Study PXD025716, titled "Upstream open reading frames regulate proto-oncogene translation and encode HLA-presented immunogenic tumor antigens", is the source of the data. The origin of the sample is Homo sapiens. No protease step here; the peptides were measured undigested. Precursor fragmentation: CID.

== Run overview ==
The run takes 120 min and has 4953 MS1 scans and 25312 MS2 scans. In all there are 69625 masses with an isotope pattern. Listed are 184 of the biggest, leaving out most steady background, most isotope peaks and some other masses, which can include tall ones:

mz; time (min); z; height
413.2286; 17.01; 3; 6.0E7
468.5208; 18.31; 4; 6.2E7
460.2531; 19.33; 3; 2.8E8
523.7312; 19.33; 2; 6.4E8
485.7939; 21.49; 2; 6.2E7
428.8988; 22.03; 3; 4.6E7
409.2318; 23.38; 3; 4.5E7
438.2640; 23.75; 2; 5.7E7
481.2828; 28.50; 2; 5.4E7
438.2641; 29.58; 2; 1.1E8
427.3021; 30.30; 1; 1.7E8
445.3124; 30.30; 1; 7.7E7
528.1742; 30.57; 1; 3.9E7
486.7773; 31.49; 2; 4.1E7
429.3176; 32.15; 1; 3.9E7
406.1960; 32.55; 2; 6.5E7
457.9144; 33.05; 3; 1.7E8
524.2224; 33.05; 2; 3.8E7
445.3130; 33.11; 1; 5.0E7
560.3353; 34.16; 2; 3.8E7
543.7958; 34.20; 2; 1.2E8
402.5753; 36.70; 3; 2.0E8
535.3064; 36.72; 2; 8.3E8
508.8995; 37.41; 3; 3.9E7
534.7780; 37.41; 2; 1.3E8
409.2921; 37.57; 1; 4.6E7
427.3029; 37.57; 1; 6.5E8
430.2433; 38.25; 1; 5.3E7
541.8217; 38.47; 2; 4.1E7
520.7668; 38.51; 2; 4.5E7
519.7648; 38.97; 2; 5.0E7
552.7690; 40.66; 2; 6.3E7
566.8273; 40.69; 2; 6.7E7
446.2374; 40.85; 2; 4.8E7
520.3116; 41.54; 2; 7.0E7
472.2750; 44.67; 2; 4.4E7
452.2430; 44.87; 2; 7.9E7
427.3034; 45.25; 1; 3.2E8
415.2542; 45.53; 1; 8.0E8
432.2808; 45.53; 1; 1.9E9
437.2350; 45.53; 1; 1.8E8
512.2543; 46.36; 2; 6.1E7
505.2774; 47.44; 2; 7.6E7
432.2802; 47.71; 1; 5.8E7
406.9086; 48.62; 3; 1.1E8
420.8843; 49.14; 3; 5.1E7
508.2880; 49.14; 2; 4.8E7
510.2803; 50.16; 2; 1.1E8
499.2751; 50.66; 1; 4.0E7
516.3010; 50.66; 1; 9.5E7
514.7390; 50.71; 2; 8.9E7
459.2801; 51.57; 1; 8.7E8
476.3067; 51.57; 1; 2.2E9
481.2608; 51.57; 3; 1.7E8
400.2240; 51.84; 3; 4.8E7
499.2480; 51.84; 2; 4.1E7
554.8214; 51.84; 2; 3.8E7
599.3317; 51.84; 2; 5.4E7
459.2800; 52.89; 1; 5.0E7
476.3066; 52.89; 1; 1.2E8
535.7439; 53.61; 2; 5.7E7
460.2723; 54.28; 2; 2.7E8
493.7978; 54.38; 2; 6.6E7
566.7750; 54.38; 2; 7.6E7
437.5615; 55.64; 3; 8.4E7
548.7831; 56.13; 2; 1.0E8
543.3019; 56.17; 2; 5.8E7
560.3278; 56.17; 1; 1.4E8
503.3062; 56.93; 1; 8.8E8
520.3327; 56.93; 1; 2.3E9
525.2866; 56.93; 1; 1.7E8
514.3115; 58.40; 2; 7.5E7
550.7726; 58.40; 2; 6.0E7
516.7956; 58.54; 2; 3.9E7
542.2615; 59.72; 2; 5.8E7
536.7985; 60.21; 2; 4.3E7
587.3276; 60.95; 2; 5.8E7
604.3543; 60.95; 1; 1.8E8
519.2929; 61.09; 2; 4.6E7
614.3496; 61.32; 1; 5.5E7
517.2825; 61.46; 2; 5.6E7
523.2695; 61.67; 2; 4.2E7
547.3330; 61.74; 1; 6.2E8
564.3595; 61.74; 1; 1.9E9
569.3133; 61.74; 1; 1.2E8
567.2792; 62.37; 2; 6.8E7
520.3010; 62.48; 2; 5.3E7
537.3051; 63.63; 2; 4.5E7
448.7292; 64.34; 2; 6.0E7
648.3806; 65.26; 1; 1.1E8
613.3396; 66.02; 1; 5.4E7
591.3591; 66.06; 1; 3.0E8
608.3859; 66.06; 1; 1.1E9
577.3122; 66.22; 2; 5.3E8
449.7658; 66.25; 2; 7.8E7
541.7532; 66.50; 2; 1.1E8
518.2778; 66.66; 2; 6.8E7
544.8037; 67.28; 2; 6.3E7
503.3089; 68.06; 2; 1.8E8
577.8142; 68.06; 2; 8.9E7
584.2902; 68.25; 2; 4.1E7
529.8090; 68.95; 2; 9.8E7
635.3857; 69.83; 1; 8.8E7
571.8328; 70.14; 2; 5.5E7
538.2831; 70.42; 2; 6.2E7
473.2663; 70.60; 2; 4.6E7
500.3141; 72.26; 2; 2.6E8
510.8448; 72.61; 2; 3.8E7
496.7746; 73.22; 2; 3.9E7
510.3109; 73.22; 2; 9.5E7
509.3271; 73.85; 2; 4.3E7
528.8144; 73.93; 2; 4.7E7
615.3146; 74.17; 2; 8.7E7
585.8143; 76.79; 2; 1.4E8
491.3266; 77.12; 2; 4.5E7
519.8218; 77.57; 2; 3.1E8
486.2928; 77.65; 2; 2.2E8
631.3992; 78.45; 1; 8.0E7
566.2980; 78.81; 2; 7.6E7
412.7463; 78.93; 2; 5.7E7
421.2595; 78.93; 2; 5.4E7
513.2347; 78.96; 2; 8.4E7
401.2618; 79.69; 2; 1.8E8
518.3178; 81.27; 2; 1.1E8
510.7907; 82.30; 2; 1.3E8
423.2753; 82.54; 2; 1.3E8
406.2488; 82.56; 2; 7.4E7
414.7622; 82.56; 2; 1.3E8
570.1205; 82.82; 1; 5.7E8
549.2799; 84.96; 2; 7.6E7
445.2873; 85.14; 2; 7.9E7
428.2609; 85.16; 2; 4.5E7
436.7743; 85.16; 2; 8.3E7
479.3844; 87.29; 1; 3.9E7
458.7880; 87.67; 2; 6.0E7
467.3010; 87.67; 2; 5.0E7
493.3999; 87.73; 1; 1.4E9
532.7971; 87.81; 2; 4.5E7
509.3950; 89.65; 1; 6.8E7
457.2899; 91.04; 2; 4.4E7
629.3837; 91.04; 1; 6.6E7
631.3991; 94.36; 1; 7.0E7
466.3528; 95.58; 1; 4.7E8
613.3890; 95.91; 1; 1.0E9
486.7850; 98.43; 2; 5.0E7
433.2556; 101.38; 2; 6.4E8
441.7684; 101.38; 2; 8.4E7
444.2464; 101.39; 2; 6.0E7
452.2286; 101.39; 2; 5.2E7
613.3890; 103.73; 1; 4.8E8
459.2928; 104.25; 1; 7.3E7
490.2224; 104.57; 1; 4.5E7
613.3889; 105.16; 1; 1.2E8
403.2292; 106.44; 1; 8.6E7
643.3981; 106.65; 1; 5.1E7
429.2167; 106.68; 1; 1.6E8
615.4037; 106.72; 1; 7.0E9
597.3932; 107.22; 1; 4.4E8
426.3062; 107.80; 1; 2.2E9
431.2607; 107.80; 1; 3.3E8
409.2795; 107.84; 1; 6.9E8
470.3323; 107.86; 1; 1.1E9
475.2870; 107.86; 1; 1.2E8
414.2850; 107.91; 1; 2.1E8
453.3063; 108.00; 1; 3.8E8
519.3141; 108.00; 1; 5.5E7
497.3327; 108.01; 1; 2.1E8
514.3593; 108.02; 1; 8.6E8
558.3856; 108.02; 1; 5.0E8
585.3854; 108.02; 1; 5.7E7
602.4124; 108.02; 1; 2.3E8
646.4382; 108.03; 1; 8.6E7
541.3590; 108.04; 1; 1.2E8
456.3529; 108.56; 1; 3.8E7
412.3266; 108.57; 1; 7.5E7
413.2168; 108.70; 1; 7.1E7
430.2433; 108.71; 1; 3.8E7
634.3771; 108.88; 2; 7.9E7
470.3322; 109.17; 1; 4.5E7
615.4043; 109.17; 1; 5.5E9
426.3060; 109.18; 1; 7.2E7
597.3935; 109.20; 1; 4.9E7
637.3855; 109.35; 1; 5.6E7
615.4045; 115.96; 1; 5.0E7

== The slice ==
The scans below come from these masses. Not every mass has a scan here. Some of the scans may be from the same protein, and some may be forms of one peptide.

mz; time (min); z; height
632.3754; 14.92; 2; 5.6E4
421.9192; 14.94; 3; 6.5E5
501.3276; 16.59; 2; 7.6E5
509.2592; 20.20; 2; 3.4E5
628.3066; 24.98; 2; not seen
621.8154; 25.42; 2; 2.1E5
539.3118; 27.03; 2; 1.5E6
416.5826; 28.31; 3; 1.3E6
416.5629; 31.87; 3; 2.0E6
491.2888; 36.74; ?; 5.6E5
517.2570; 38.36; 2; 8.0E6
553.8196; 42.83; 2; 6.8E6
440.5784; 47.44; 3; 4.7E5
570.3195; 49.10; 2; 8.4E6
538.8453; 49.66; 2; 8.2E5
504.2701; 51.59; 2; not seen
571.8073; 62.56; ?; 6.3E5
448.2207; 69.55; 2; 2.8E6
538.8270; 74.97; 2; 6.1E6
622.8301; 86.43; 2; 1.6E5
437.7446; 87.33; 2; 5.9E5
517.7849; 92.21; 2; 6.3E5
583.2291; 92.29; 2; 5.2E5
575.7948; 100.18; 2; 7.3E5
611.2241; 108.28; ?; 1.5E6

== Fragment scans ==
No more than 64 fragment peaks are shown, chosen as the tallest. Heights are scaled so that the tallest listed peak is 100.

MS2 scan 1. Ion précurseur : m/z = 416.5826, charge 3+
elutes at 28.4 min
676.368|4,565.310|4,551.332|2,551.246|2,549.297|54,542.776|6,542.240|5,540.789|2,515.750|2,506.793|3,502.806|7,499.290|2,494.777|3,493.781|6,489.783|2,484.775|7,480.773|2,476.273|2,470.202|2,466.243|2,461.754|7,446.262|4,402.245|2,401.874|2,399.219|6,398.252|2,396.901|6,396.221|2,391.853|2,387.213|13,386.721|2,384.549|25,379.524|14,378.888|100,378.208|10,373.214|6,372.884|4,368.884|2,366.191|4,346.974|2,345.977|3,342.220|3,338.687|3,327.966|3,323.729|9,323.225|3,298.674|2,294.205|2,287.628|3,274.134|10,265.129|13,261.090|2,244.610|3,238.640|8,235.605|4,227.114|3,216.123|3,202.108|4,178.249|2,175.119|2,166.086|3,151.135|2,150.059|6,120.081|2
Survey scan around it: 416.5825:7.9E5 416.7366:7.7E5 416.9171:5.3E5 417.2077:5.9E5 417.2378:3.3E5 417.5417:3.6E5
Fragment ions:
  402.245 y3
  565.310 y4
  446.262 y7^2+
  502.806 y8^2+
  342.220 b6^2+
  480.773 b8^2+
  227.114 b2-NH3
Top candidate: SRLGLRYNRL
Confidence: fairly high, 90%
Protein: Leucine-rich repeat protein SHOC-2 (SHOC2, Q9UQ13)

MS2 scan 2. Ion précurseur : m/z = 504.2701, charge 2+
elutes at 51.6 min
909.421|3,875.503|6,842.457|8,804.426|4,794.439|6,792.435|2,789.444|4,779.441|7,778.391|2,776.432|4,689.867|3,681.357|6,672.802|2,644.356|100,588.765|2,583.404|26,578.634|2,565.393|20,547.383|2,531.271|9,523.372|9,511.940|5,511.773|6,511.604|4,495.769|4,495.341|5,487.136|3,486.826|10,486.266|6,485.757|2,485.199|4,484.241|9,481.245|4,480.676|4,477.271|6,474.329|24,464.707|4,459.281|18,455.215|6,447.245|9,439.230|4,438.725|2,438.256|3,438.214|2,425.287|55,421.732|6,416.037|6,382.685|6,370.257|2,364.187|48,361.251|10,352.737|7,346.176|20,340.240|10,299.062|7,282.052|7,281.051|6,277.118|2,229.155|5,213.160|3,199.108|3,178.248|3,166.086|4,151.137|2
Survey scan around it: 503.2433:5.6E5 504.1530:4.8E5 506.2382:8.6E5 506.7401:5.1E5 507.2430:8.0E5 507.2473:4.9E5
Fragment ions:
  166.086 y1
  364.187 y3
  477.271 y4
  531.271 b5
  644.356 b6
  842.457 b8
  421.732 b8^2+
  346.176 y3-H2O
Top candidate: MRTAALPTF
Confidence: fairly high, 90%
Protein: Cell cycle control protein 50A (TMEM30A, Q9NV96) (or a close relative)

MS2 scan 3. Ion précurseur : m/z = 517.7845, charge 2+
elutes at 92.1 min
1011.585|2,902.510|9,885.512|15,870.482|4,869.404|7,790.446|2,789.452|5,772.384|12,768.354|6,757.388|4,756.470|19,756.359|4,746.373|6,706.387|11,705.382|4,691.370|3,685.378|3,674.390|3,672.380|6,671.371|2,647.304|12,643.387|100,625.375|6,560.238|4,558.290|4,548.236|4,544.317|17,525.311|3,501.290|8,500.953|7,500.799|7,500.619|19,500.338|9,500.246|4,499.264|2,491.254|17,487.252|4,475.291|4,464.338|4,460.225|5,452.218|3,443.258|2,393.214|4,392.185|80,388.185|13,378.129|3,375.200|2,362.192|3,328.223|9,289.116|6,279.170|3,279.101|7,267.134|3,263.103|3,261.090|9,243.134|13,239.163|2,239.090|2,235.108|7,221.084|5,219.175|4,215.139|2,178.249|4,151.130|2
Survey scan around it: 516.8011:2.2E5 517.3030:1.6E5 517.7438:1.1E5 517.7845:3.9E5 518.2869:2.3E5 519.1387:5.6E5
Fragment ions:
  279.101 y2
  392.185 y3
  491.254 y4
  691.370 y6
  544.317 b5
  643.387 b6
  756.470 b7
  885.512 b8
  261.090 y2-H2O
  625.375 b6-H2O
  215.139 int IE-CO
  243.134 int IE
Top candidate: VLMSLVIEM
Confidence: high, 99%
Protein: Cbp/p300-interacting transactivator 2 (CITED2, Q99967)

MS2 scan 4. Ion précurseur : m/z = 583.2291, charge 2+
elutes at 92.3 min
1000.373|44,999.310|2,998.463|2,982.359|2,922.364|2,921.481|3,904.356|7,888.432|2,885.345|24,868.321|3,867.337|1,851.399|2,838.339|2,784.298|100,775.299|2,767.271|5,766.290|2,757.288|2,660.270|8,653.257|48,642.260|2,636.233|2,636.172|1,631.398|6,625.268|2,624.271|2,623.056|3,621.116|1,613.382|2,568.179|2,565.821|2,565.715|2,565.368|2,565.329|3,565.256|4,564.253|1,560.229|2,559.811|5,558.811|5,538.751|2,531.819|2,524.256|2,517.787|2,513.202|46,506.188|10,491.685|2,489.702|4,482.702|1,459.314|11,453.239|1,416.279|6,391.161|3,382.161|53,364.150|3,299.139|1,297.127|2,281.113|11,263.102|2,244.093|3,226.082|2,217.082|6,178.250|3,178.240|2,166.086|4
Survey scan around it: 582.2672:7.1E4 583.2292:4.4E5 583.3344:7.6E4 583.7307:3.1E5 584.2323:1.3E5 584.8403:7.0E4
Fragment ions:
  166.086 y1
  281.113 y2
  382.161 y3
  513.202 y4
  660.270 y5
  775.299 y6
  922.364 y7
  244.093 b2
  391.161 b3
  506.188 b4
  653.257 b5
  784.298 b6
  885.345 b7
  1000.373 b8
  263.102 y2-H2O
  364.150 y3-H2O
  642.260 y5-H2O
  757.288 y6-H2O
  904.356 y7-H2O
  226.082 b2-H2O
  636.233 b5-NH3
  766.290 b6-H2O
  767.271 b6-NH3
  867.337 b7-H2O
  868.321 b7-NH3
  982.359 b8-H2O
  217.082 int TD
Top candidate: NEFDFMTDF
Confidence: high, 99%
Protein: Cbp/p300-interacting transactivator 2 (CITED2, Q99967)

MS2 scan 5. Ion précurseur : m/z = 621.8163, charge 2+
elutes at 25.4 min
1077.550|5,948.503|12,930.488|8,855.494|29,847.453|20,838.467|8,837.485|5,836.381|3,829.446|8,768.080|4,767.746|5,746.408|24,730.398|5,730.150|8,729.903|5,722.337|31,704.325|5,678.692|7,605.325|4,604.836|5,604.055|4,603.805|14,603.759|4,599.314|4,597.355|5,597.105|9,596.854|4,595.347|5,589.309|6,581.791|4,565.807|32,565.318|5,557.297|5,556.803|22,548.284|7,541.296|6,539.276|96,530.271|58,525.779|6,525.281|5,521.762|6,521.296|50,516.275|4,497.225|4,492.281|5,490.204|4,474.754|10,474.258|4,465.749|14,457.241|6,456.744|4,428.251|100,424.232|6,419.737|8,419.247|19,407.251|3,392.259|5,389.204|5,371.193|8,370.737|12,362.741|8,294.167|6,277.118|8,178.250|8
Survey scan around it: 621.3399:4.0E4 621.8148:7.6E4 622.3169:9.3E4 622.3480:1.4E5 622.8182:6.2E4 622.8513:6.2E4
Fragment ions:
  497.225 y4
  722.337 y6
  836.381 y7
  294.167 b2
  407.251 b3
  521.296 b4
  746.408 b6
  847.453 b7
  424.232 b7^2+
  948.503 b8
  474.754 b8^2+
  1077.550 b9
  539.276 b9^2+
  277.118 y2-H2O
  704.325 y6-H2O
  829.446 b7-H2O
  930.488 b8-H2O
  465.749 b8-H2O^2+
  530.271 b9-H2O^2+
Top candidate: HRINPQTTEF
Confidence: high, 99%
Protein: Lariat debranching enzyme (DBR1, Q9UK59)

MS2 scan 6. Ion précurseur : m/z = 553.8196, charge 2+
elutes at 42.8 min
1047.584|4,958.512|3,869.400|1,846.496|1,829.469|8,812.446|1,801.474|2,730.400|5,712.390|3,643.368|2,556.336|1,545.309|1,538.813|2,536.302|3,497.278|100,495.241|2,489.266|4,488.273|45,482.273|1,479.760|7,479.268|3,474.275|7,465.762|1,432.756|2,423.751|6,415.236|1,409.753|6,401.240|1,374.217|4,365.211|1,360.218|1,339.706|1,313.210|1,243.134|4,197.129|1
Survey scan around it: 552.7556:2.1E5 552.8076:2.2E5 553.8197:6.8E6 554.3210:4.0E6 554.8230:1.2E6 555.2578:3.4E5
Fragment ions:
  313.210 b2
  374.217 b6^2+
  846.496 b7
  423.751 b7^2+
  488.273 b8^2+
  243.134 y2-H2O
  556.336 b4-NH3
  643.368 b5-NH3
  730.400 b6-NH3
  365.211 b6-H2O^2+
  829.469 b7-NH3
  415.236 b7-NH3^2+
  958.512 b8-NH3
  479.268 b8-H2O^2+
  479.760 b8-NH3^2+
  545.309 precursor-NH3^2+
Top candidate: RRFLSSVEL
Confidence: high, 99%
Protein: Refilin-B (RFLNB, Q8N5W9)

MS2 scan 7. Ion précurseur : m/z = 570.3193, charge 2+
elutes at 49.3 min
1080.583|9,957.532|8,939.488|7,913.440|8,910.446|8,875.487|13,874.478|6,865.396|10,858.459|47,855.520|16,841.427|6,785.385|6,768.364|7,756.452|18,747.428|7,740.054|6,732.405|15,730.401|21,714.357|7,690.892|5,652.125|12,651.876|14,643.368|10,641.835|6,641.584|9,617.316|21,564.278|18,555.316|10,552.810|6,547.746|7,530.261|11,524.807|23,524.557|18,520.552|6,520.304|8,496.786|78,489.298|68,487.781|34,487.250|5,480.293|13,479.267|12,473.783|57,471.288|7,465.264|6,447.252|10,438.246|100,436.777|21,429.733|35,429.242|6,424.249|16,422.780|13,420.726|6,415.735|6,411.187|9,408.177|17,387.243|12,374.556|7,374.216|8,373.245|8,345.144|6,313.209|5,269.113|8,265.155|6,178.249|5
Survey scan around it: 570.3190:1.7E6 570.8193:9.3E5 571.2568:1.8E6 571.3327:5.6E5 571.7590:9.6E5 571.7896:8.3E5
Fragment ions:
  265.155 y2
  313.209 b2
  747.428 b6
  374.216 b6^2+
  875.487 b7
  438.246 b7^2+
  487.781 b8^2+
  617.316 b5-NH3
  730.401 b6-NH3
  858.459 b7-NH3
  429.242 b7-H2O^2+
  429.733 b7-NH3^2+
  957.532 b8-NH3
  479.267 b8-NH3^2+
Top candidate: RRSSFLQVF
Confidence: high, 99%
Protein: Protein transport protein Sec23A (SEC23A, Q15436)

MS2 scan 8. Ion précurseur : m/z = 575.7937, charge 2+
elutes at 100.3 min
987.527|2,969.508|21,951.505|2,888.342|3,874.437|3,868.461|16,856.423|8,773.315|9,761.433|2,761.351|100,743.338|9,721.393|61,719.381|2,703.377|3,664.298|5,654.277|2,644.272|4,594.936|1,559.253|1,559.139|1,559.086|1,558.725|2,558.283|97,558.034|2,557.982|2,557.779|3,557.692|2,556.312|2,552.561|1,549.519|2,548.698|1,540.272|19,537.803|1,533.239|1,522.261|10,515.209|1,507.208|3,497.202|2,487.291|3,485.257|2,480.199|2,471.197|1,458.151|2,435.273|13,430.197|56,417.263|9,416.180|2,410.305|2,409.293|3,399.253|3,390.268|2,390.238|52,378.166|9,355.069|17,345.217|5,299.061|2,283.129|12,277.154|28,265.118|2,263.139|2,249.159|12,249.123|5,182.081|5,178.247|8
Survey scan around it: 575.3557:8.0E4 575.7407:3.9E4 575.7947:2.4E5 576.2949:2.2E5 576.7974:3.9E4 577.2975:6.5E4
Fragment ions:
  182.081 y1
  283.129 y2
  430.197 y3
  664.298 y5
  761.351 y6
  874.437 y7
  277.154 b2
  390.238 b3
  487.291 b4
  721.393 b6
  868.461 b7
  969.508 b8
  265.118 y2-H2O
  559.253 y4-H2O
  743.338 y6-H2O
  856.423 y7-H2O
  556.312 b5-H2O
  703.377 b6-H2O
  951.505 b8-H2O
  249.159 a2
  249.123 int FT
Top candidate: LYLPSFFTY
Confidence: high, 99%
Protein: Mitochondrial carrier homolog 1 (MTCH1, Q9NZJ7)

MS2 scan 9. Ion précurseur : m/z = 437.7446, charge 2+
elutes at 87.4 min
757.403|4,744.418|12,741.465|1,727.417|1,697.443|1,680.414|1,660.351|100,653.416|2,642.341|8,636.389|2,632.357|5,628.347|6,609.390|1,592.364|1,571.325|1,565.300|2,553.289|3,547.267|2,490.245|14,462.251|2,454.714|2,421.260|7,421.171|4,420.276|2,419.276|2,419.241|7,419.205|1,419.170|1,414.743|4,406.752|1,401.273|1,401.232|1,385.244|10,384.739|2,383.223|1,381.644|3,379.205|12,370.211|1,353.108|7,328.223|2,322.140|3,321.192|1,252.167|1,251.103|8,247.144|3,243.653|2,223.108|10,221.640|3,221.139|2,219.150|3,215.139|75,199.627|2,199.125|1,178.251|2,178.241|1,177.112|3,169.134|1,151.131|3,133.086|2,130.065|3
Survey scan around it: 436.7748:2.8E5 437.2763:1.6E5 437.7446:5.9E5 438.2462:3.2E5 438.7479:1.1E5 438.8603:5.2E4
Fragment ions:
  215.139 y2
  328.223 y3
  385.244 y4
  571.325 y5
  628.347 y6
  727.417 y7
  247.144 b2
  490.245 b4
  547.267 b5
  660.351 b6
  757.403 b7
  642.341 b6-H2O
  219.150 a2
  462.251 a4
  632.357 a6
Top candidate: FVGWGLPV
Confidence: high, 99%
Protein: [F-actin]-monooxygenase MICAL1 (MICAL1, Q8TDZ2)

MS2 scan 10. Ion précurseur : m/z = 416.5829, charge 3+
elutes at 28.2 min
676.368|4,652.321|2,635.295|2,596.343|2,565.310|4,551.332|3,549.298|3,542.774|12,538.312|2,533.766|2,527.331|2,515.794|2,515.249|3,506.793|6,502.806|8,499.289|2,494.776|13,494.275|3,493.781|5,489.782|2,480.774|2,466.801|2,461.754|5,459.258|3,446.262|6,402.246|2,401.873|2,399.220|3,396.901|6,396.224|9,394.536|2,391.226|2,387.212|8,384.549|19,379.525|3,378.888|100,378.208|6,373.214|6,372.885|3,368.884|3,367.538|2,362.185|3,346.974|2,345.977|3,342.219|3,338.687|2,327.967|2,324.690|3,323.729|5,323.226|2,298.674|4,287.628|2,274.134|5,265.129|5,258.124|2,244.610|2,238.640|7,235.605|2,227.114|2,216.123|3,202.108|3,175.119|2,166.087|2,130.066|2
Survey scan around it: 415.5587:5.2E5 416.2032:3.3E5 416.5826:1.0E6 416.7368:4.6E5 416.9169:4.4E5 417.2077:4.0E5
Same precursor as scan 1 and at about the same time. Shared peaks include that scan's b6^2+, b8^2+, y3, y4, y7^2+ and y8^2+.
Fragment ions:
  402.246 y3
  565.310 y4
  446.262 y7^2+
  502.806 y8^2+
  527.331 b5
  342.219 b6^2+
  480.774 b8^2+
  227.114 b2-NH3
Top candidate: SRLGLRYNRL
Confidence: fairly high, 90%
Protein: Leucine-rich repeat protein SHOC-2 (SHOC2, Q9UQ13)

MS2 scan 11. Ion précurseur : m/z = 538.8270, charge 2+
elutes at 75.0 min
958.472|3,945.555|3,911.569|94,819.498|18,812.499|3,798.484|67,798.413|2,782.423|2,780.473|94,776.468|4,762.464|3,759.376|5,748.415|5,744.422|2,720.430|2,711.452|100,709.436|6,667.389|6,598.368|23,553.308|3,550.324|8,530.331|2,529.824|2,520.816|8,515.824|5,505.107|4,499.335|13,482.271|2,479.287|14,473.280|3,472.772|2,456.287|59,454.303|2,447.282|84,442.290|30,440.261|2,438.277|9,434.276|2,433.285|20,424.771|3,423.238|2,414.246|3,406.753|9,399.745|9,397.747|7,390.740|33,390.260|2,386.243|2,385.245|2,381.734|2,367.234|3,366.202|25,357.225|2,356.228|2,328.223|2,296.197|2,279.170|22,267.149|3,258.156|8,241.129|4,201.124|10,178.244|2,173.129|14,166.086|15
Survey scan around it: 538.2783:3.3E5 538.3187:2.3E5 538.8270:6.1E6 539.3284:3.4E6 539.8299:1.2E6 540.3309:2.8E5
Fragment ions:
  166.086 y1
  279.170 y2
  366.202 y3
  479.287 y4
  550.324 y5
  720.430 y7
  819.498 y8
  258.156 b2
  357.225 b3
  414.246 b4
  598.368 b6
  711.452 b7
  356.228 b7^2+
  798.484 b8
  399.745 b8^2+
  911.569 b9
  456.287 b9^2+
  241.129 b2-NH3
  780.473 b8-H2O
  390.740 b8-H2O^2+
  447.282 b9-H2O^2+
  529.824 precursor-H2O^2+
  173.129 int LS-CO
  201.124 int LS
  385.245 int LALS
  530.331 precursor-H2O^2+ M+1
Top candidate: TRVGLALSLF
Confidence: high, 99%
Protein: Adhesion G protein-coupled receptor E5 (ADGRE5, P48960)

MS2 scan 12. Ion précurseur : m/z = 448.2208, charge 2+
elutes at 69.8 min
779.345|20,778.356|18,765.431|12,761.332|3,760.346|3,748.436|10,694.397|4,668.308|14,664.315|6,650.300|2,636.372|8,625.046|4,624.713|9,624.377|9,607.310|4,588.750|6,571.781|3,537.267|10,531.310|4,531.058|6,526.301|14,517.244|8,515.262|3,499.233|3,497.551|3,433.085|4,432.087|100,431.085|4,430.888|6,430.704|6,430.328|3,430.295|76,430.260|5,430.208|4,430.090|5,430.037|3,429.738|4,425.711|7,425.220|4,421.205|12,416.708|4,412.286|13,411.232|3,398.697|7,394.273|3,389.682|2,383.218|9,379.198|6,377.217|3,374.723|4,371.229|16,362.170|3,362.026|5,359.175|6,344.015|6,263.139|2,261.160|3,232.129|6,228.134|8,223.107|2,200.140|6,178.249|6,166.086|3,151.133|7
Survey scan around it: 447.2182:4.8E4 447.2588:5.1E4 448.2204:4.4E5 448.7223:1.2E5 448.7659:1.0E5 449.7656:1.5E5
Fragment ions:
  232.129 y2
  379.198 y3
  537.267 y5
  668.308 y6
  228.134 b2
  359.175 b3
  517.244 b5
  664.315 b6
  778.356 b7
  362.170 y3-NH3
  650.300 y6-H2O
  499.233 b5-H2O
  760.346 b7-H2O
  761.332 b7-NH3
  200.140 a2
Top candidate: NLMGTFNV
Confidence: high, 99%
Protein: 3-hydroxyacyl-CoA dehydrogenase type-2 (HSD17B10, Q99714)

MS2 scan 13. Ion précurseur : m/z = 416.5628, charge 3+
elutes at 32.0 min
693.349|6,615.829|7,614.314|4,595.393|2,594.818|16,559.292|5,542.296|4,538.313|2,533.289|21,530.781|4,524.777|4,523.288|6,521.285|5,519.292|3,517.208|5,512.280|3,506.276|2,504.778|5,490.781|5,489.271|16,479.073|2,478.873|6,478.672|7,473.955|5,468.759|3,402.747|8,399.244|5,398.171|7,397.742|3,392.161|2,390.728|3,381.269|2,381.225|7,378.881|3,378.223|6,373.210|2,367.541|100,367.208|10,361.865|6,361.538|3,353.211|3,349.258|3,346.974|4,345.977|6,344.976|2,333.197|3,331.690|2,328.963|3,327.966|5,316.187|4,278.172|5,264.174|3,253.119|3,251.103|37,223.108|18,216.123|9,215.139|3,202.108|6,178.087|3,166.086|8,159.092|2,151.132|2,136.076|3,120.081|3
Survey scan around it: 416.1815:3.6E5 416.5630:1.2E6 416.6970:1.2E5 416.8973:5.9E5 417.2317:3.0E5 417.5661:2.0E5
Fragment ions:
  166.086 y1
  223.108 y2
  693.349 y5
  278.172 b4^2+
  538.313 b4-NH3
  333.197 b5-H2O^2+
  504.778 b7-NH3^2+
  533.289 b8-NH3^2+
  120.081 imm(F)
  159.092 imm(W)
Top candidate: RRLEQRWGF
Confidence: fairly high, 90%
Protein: Golgi resident protein GCP60 (ACBD3, Q9H3P7)

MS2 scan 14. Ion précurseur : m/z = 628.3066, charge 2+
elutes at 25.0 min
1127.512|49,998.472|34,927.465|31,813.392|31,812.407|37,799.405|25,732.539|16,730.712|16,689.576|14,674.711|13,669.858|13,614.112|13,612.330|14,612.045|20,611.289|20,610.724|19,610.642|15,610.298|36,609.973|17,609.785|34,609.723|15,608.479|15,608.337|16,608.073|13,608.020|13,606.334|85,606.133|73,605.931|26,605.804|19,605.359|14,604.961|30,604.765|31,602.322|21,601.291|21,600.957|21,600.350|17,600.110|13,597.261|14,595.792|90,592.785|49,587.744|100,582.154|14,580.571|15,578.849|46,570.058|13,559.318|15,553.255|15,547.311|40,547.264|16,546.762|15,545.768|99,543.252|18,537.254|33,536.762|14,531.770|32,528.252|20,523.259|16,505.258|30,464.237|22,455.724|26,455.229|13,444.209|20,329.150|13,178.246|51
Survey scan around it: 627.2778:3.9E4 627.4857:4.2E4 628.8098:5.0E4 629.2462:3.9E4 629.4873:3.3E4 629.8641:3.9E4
Fragment ions:
  329.150 y2
  812.407 y6
  998.472 y8
  1127.512 y9
  444.209 b4
  799.405 b7
  927.465 b8
  464.237 b8^2+
  545.768 b9^2+
  455.229 b8-H2O^2+
  455.724 b8-NH3^2+
  536.762 b9-H2O^2+
  537.254 b9-NH3^2+
Top candidate: KEADRAQQYF
Confidence: high, 99%
Protein: Formin-binding protein 1 (FNBP1, Q96RU3)

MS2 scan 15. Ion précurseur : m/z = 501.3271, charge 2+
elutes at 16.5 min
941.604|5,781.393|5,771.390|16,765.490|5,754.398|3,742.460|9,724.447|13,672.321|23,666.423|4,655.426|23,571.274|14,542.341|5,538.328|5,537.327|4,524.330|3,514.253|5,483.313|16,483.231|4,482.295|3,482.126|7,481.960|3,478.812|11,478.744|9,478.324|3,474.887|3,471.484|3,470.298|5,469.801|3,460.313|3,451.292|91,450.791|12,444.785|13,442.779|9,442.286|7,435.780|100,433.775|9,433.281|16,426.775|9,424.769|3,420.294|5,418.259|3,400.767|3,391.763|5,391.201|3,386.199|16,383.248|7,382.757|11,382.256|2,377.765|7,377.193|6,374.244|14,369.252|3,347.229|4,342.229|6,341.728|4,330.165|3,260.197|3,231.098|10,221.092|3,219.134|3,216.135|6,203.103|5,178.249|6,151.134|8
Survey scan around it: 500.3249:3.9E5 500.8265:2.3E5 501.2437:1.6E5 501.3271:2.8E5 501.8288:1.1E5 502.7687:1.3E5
Fragment ions:
  260.197 y2
  347.229 y3
  460.313 y4
  542.341 b4
  655.426 b5
  742.460 b6
  435.780 b7^2+
  524.330 b4-H2O
  724.447 b6-H2O
  426.775 b7-H2O^2+
  330.165 int EIS
Top candidate: RKKEISKI
Confidence: medium, 75%

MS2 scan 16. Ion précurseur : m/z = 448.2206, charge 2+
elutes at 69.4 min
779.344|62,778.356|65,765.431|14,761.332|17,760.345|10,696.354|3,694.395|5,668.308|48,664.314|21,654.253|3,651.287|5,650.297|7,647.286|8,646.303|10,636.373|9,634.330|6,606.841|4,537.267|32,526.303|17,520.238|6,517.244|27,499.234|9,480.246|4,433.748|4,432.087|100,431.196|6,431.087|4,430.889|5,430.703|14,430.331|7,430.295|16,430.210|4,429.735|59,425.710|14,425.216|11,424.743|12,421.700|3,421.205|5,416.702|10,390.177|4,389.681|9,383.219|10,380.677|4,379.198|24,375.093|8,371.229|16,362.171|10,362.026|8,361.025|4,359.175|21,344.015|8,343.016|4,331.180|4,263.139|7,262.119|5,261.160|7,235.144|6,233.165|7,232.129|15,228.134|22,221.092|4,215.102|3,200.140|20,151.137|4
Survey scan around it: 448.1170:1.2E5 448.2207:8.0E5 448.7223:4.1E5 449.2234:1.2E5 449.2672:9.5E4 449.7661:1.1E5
The same precursor as scan 12 and at about the same time. Shared peaks include scan 12's b3, b5, b6, b7, y2, y3, y5 and y6.
Fragment ions:
  232.129 y2
  379.198 y3
  480.246 y4
  537.267 y5
  668.308 y6
  228.134 b2
  359.175 b3
  517.244 b5
  664.314 b6
  778.356 b7
  215.102 y2-NH3
  362.171 y3-NH3
  520.238 y5-NH3
  650.297 y6-H2O
  651.287 y6-NH3
  499.234 b5-H2O
  646.303 b6-H2O
  647.286 b6-NH3
  760.345 b7-H2O
  761.332 b7-NH3
  200.140 a2
  331.180 a3
  262.119 int FN
Top candidate: NLMGTFNV
Confidence: high, 99%
Protein: 3-hydroxyacyl-CoA dehydrogenase type-2 (HSD17B10, Q99714)

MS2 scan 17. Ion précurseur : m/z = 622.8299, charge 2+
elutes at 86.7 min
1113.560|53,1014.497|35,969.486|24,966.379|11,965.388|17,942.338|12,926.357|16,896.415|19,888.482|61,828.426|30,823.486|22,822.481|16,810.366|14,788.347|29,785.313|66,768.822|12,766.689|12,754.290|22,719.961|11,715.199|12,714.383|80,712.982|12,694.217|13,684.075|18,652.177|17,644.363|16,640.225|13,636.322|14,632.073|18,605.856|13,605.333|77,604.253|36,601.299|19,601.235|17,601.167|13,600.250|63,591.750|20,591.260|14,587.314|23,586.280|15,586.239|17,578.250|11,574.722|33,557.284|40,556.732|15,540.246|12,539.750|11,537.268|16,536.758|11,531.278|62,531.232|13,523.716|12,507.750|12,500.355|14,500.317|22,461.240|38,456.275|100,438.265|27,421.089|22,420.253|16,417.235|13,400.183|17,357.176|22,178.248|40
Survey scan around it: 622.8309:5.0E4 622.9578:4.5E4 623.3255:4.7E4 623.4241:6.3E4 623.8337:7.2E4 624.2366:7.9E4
Fragment ions:
  417.235 y4
  531.278 y5
  644.363 y6
  888.482 y8
  357.176 b3
  601.299 b5
  714.383 b6
  828.426 b7
  1014.497 b9
  1113.560 b10
  400.183 int NGEV
Top candidate: IENPFLNGEVI
Confidence: high, 99%
Protein: 3-hydroxyacyl-CoA dehydrogenase type-2 (HSD17B10, Q99714)

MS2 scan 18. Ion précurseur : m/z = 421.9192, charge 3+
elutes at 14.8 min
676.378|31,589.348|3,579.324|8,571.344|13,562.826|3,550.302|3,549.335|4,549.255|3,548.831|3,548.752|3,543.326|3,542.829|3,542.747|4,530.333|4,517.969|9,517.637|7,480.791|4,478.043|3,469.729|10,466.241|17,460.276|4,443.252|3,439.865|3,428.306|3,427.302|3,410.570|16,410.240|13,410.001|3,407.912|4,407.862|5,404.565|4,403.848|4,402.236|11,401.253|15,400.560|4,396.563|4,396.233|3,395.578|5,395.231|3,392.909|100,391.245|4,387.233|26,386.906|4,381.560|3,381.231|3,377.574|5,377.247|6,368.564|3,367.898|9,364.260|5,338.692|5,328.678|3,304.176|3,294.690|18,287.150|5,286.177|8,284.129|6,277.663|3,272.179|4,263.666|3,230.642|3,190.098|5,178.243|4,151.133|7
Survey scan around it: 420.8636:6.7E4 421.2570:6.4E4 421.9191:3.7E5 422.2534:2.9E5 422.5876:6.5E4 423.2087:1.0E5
Fragment ions:
  466.241 y4
  579.324 y5
  676.378 y6
  338.692 y6^2+
  480.791 y8^2+
  304.176 b2
  460.276 b3
  230.642 b3^2+
  294.690 b4^2+
  287.150 b2-NH3
  443.252 b3-NH3
  571.344 b4-NH3
  286.177 b4-NH3^2+
  391.245 b6-NH3^2+
  542.829 b8-NH3^2+
  543.326 b8-NH3^2+ M+1
Top candidate: FRRKPLFRGS
Confidence: high, 99%
Protein: Cyclin-dependent kinase 6 (CDK6, Q00534)

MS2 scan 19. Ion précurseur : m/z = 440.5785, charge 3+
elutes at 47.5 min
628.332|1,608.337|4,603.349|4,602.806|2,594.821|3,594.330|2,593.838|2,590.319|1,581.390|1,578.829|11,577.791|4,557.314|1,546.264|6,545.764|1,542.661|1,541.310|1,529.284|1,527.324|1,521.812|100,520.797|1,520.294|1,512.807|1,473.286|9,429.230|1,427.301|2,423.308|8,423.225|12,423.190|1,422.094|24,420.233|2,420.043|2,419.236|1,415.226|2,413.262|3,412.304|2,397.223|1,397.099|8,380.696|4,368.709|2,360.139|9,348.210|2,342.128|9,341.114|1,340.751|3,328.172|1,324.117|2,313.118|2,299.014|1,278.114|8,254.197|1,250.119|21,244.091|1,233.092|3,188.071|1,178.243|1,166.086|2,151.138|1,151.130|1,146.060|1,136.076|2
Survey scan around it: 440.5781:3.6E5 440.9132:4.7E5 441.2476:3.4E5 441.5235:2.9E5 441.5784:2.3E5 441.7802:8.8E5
Fragment ions:
  473.286 y7^2+
  521.812 y8^2+
  348.210 y8^3+
  603.349 y9^2+
  278.114 b2
  594.821 b9^2+
  512.807 y8-H2O^2+
  250.119 a2
  136.076 imm(Y)
Top candidate: NYPTWRRTLL
Confidence: fairly high, 90%
Protein: [F-actin]-monooxygenase MICAL1 (MICAL1, Q8TDZ2)

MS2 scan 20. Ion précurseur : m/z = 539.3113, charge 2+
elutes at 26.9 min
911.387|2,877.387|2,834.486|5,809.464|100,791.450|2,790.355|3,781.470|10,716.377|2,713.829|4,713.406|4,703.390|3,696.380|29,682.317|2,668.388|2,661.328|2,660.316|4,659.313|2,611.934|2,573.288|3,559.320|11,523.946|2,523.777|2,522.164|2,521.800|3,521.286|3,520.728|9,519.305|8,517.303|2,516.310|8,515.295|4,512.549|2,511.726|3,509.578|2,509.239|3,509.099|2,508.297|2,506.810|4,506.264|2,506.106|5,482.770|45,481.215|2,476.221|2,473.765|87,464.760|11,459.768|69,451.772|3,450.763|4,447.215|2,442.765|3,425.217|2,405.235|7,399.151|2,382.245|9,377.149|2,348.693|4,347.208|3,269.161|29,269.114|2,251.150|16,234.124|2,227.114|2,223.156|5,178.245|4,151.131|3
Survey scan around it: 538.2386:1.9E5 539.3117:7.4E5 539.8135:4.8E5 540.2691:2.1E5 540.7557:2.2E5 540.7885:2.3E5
Fragment ions:
  269.161 y2
  382.245 y3
  519.305 y4
  834.486 y7
  559.320 b5
  696.380 b6
  348.693 b6^2+
  809.464 b7
  405.235 b7^2+
  473.765 b8^2+
  251.150 y2-H2O
  227.114 b2-NH3
  791.450 b7-H2O
  464.760 b8-H2O^2+
  668.388 a6
  781.470 a7
Top candidate: SRTTIHLHL
Confidence: high, 99%
Protein: Adhesion G protein-coupled receptor E5 (ADGRE5, P48960)

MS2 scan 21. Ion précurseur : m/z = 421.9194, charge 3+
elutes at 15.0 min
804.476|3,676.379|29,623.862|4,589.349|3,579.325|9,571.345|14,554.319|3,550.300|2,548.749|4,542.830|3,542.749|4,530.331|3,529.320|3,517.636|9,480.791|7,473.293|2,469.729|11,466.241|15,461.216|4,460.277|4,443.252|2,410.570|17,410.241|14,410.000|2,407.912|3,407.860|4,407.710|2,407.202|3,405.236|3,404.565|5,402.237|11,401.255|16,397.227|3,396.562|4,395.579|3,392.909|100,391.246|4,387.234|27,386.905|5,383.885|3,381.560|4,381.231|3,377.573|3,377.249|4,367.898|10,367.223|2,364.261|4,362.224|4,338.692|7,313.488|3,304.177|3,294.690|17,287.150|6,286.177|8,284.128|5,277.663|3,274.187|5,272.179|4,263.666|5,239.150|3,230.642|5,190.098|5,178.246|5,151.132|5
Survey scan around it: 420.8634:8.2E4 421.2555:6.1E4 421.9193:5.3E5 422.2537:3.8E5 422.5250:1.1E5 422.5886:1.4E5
Same precursor as scan 18 and at about the same time. Recurring here: scan 18's b3, b3^2+, b4^2+, y4, y5, y6, y6^2+ and y8^2+.
Fragment ions:
  466.241 y4
  579.325 y5
  676.379 y6
  338.692 y6^2+
  804.476 y7
  480.791 y8^2+
  304.177 b2
  460.277 b3
  230.642 b3^2+
  294.690 b4^2+
  473.293 b7^2+
  287.150 b2-NH3
  443.252 b3-NH3
  571.345 b4-NH3
  286.177 b4-NH3^2+
  391.246 b6-NH3^2+
  542.830 b8-NH3^2+
Top candidate: FRRKPLFRGS
Confidence: high, 99%
Protein: Cyclin-dependent kinase 6 (CDK6, Q00534)

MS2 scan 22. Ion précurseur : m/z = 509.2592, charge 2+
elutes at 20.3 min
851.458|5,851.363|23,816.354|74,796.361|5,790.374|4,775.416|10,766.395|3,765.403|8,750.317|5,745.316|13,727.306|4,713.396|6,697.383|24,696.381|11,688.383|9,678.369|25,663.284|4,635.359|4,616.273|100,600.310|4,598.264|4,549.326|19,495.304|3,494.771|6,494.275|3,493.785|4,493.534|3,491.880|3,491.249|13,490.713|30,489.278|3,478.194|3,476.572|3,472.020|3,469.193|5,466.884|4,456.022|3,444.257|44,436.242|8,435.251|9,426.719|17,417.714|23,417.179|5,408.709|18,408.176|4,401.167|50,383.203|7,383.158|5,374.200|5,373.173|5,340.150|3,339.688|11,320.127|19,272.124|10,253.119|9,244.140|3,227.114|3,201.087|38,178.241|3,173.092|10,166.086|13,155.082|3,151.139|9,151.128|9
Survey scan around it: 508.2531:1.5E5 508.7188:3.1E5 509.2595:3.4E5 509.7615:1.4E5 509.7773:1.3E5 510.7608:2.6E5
Fragment ions:
  166.086 y1
  253.119 y2
  340.150 y3
  469.193 y4
  790.374 y7
  436.242 b4
  549.326 b5
  678.369 b6
  339.688 b6^2+
  765.403 b7
  383.203 b7^2+
  426.719 b8^2+
  374.200 b7-H2O^2+
  417.714 b8-H2O^2+
Top candidate: ARHALESSF
Confidence: high, 99%
Protein: [F-actin]-monooxygenase MICAL1 (MICAL1, Q8TDZ2)
Another precursor seems to contribute: AEAEPEHSF (2+), giving b2 201.087, b3 272.124, b4 401.167, y5 616.273, y6 745.316, y7 816.354

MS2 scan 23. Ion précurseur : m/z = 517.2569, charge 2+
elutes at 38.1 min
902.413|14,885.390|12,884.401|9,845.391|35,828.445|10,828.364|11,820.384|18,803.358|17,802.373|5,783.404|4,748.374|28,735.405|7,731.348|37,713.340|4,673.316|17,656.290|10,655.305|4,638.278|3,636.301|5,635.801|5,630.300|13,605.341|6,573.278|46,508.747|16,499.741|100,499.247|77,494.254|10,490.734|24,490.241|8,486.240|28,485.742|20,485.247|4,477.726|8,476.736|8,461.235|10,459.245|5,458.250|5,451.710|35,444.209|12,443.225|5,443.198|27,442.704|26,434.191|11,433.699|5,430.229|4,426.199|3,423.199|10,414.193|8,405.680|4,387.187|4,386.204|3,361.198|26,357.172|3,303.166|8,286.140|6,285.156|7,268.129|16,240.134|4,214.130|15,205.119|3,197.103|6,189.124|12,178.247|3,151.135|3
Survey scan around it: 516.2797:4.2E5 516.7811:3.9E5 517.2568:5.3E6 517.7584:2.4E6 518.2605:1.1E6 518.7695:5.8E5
Fragment ions:
  189.124 y2
  303.166 y3
  461.235 y5
  673.316 y7
  820.384 y8
  214.130 b2
  361.198 b3
  458.250 b4
  573.278 b5
  630.300 b6
  731.348 b7
  845.391 b8
  423.199 b8^2+
  902.413 b9
  451.710 b9^2+
  285.156 y3-H2O
  286.140 y3-NH3
  386.204 y4-H2O
  387.187 y4-NH3
  443.225 y5-H2O
  444.209 y5-NH3
  655.305 y7-H2O
  656.290 y7-NH3
  802.373 y8-H2O
  803.358 y8-NH3
  197.103 b2-NH3
  713.340 b7-H2O
  357.172 b7-H2O^2+
  828.364 b8-NH3
  414.193 b8-H2O^2+
  884.401 b9-H2O
  885.390 b9-NH3
  442.704 b9-H2O^2+
  443.198 b9-NH3^2+
  508.747 precursor-NH3^2+
Top candidate: GRFPDGTNGL
Confidence: high, 99%
Protein: Cbp/p300-interacting transactivator 2 (CITED2, Q99967)

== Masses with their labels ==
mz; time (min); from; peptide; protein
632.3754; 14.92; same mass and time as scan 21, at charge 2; FRRKPLFRGS; CDK6
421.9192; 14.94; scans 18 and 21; FRRKPLFRGS; CDK6
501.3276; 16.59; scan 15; RKKEISKI (uncertain); -
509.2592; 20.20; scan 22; ARHALESSF; MICAL1
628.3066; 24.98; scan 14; KEADRAQQYF; FNBP1
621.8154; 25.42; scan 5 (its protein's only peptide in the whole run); HRINPQTTEF; DBR1 (rests on one peptide)
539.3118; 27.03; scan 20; SRTTIHLHL; ADGRE5
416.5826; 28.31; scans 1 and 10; SRLGLRYNRL; SHOC2
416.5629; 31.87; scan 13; RRLEQRWGF; ACBD3
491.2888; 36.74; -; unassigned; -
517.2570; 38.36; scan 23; GRFPDGTNGL; CITED2
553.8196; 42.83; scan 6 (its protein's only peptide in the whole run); RRFLSSVEL; RFLNB (rests on one peptide)
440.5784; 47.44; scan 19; NYPTWRRTLL; MICAL1
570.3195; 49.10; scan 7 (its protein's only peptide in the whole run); RRSSFLQVF; SEC23A (rests on one peptide)
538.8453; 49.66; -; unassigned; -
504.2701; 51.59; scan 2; MRTAALPTF; TMEM30A (or a close relative)
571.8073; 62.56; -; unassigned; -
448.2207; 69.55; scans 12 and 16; NLMGTFNV; HSD17B10
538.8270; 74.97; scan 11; TRVGLALSLF; ADGRE5
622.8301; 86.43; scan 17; IENPFLNGEVI; HSD17B10
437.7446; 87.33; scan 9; FVGWGLPV; MICAL1
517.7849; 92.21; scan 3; VLMSLVIEM; CITED2
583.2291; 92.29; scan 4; NEFDFMTDF; CITED2
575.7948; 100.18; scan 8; LYLPSFFTY; MTCH1
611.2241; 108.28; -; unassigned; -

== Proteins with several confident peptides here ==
- Scans 3, 4 and 23: 3 peptides of Cbp/p300-interacting transactivator 2 (CITED2, Q99967). These scans cover residues 11-20, 227-235 and 251-259 of its 270 residues.
- Scans 9, 19 and 22: 3 peptides of [F-actin]-monooxygenase MICAL1 (MICAL1, Q8TDZ2). These scans cover residues 841-856 and 905-914 of its 1067 residues.
- Scans 11 and 20: 2 peptides of Adhesion G protein-coupled receptor E5 (ADGRE5, P48960). These scans cover residues 551-560 and 578-586 of its 835 residues.
- Scans 12, 16 and 17: 2 peptides of 3-hydroxyacyl-CoA dehydrogenase type-2 (HSD17B10, Q99714). These scans cover residues 121-128 and 241-251 of its 261 residues.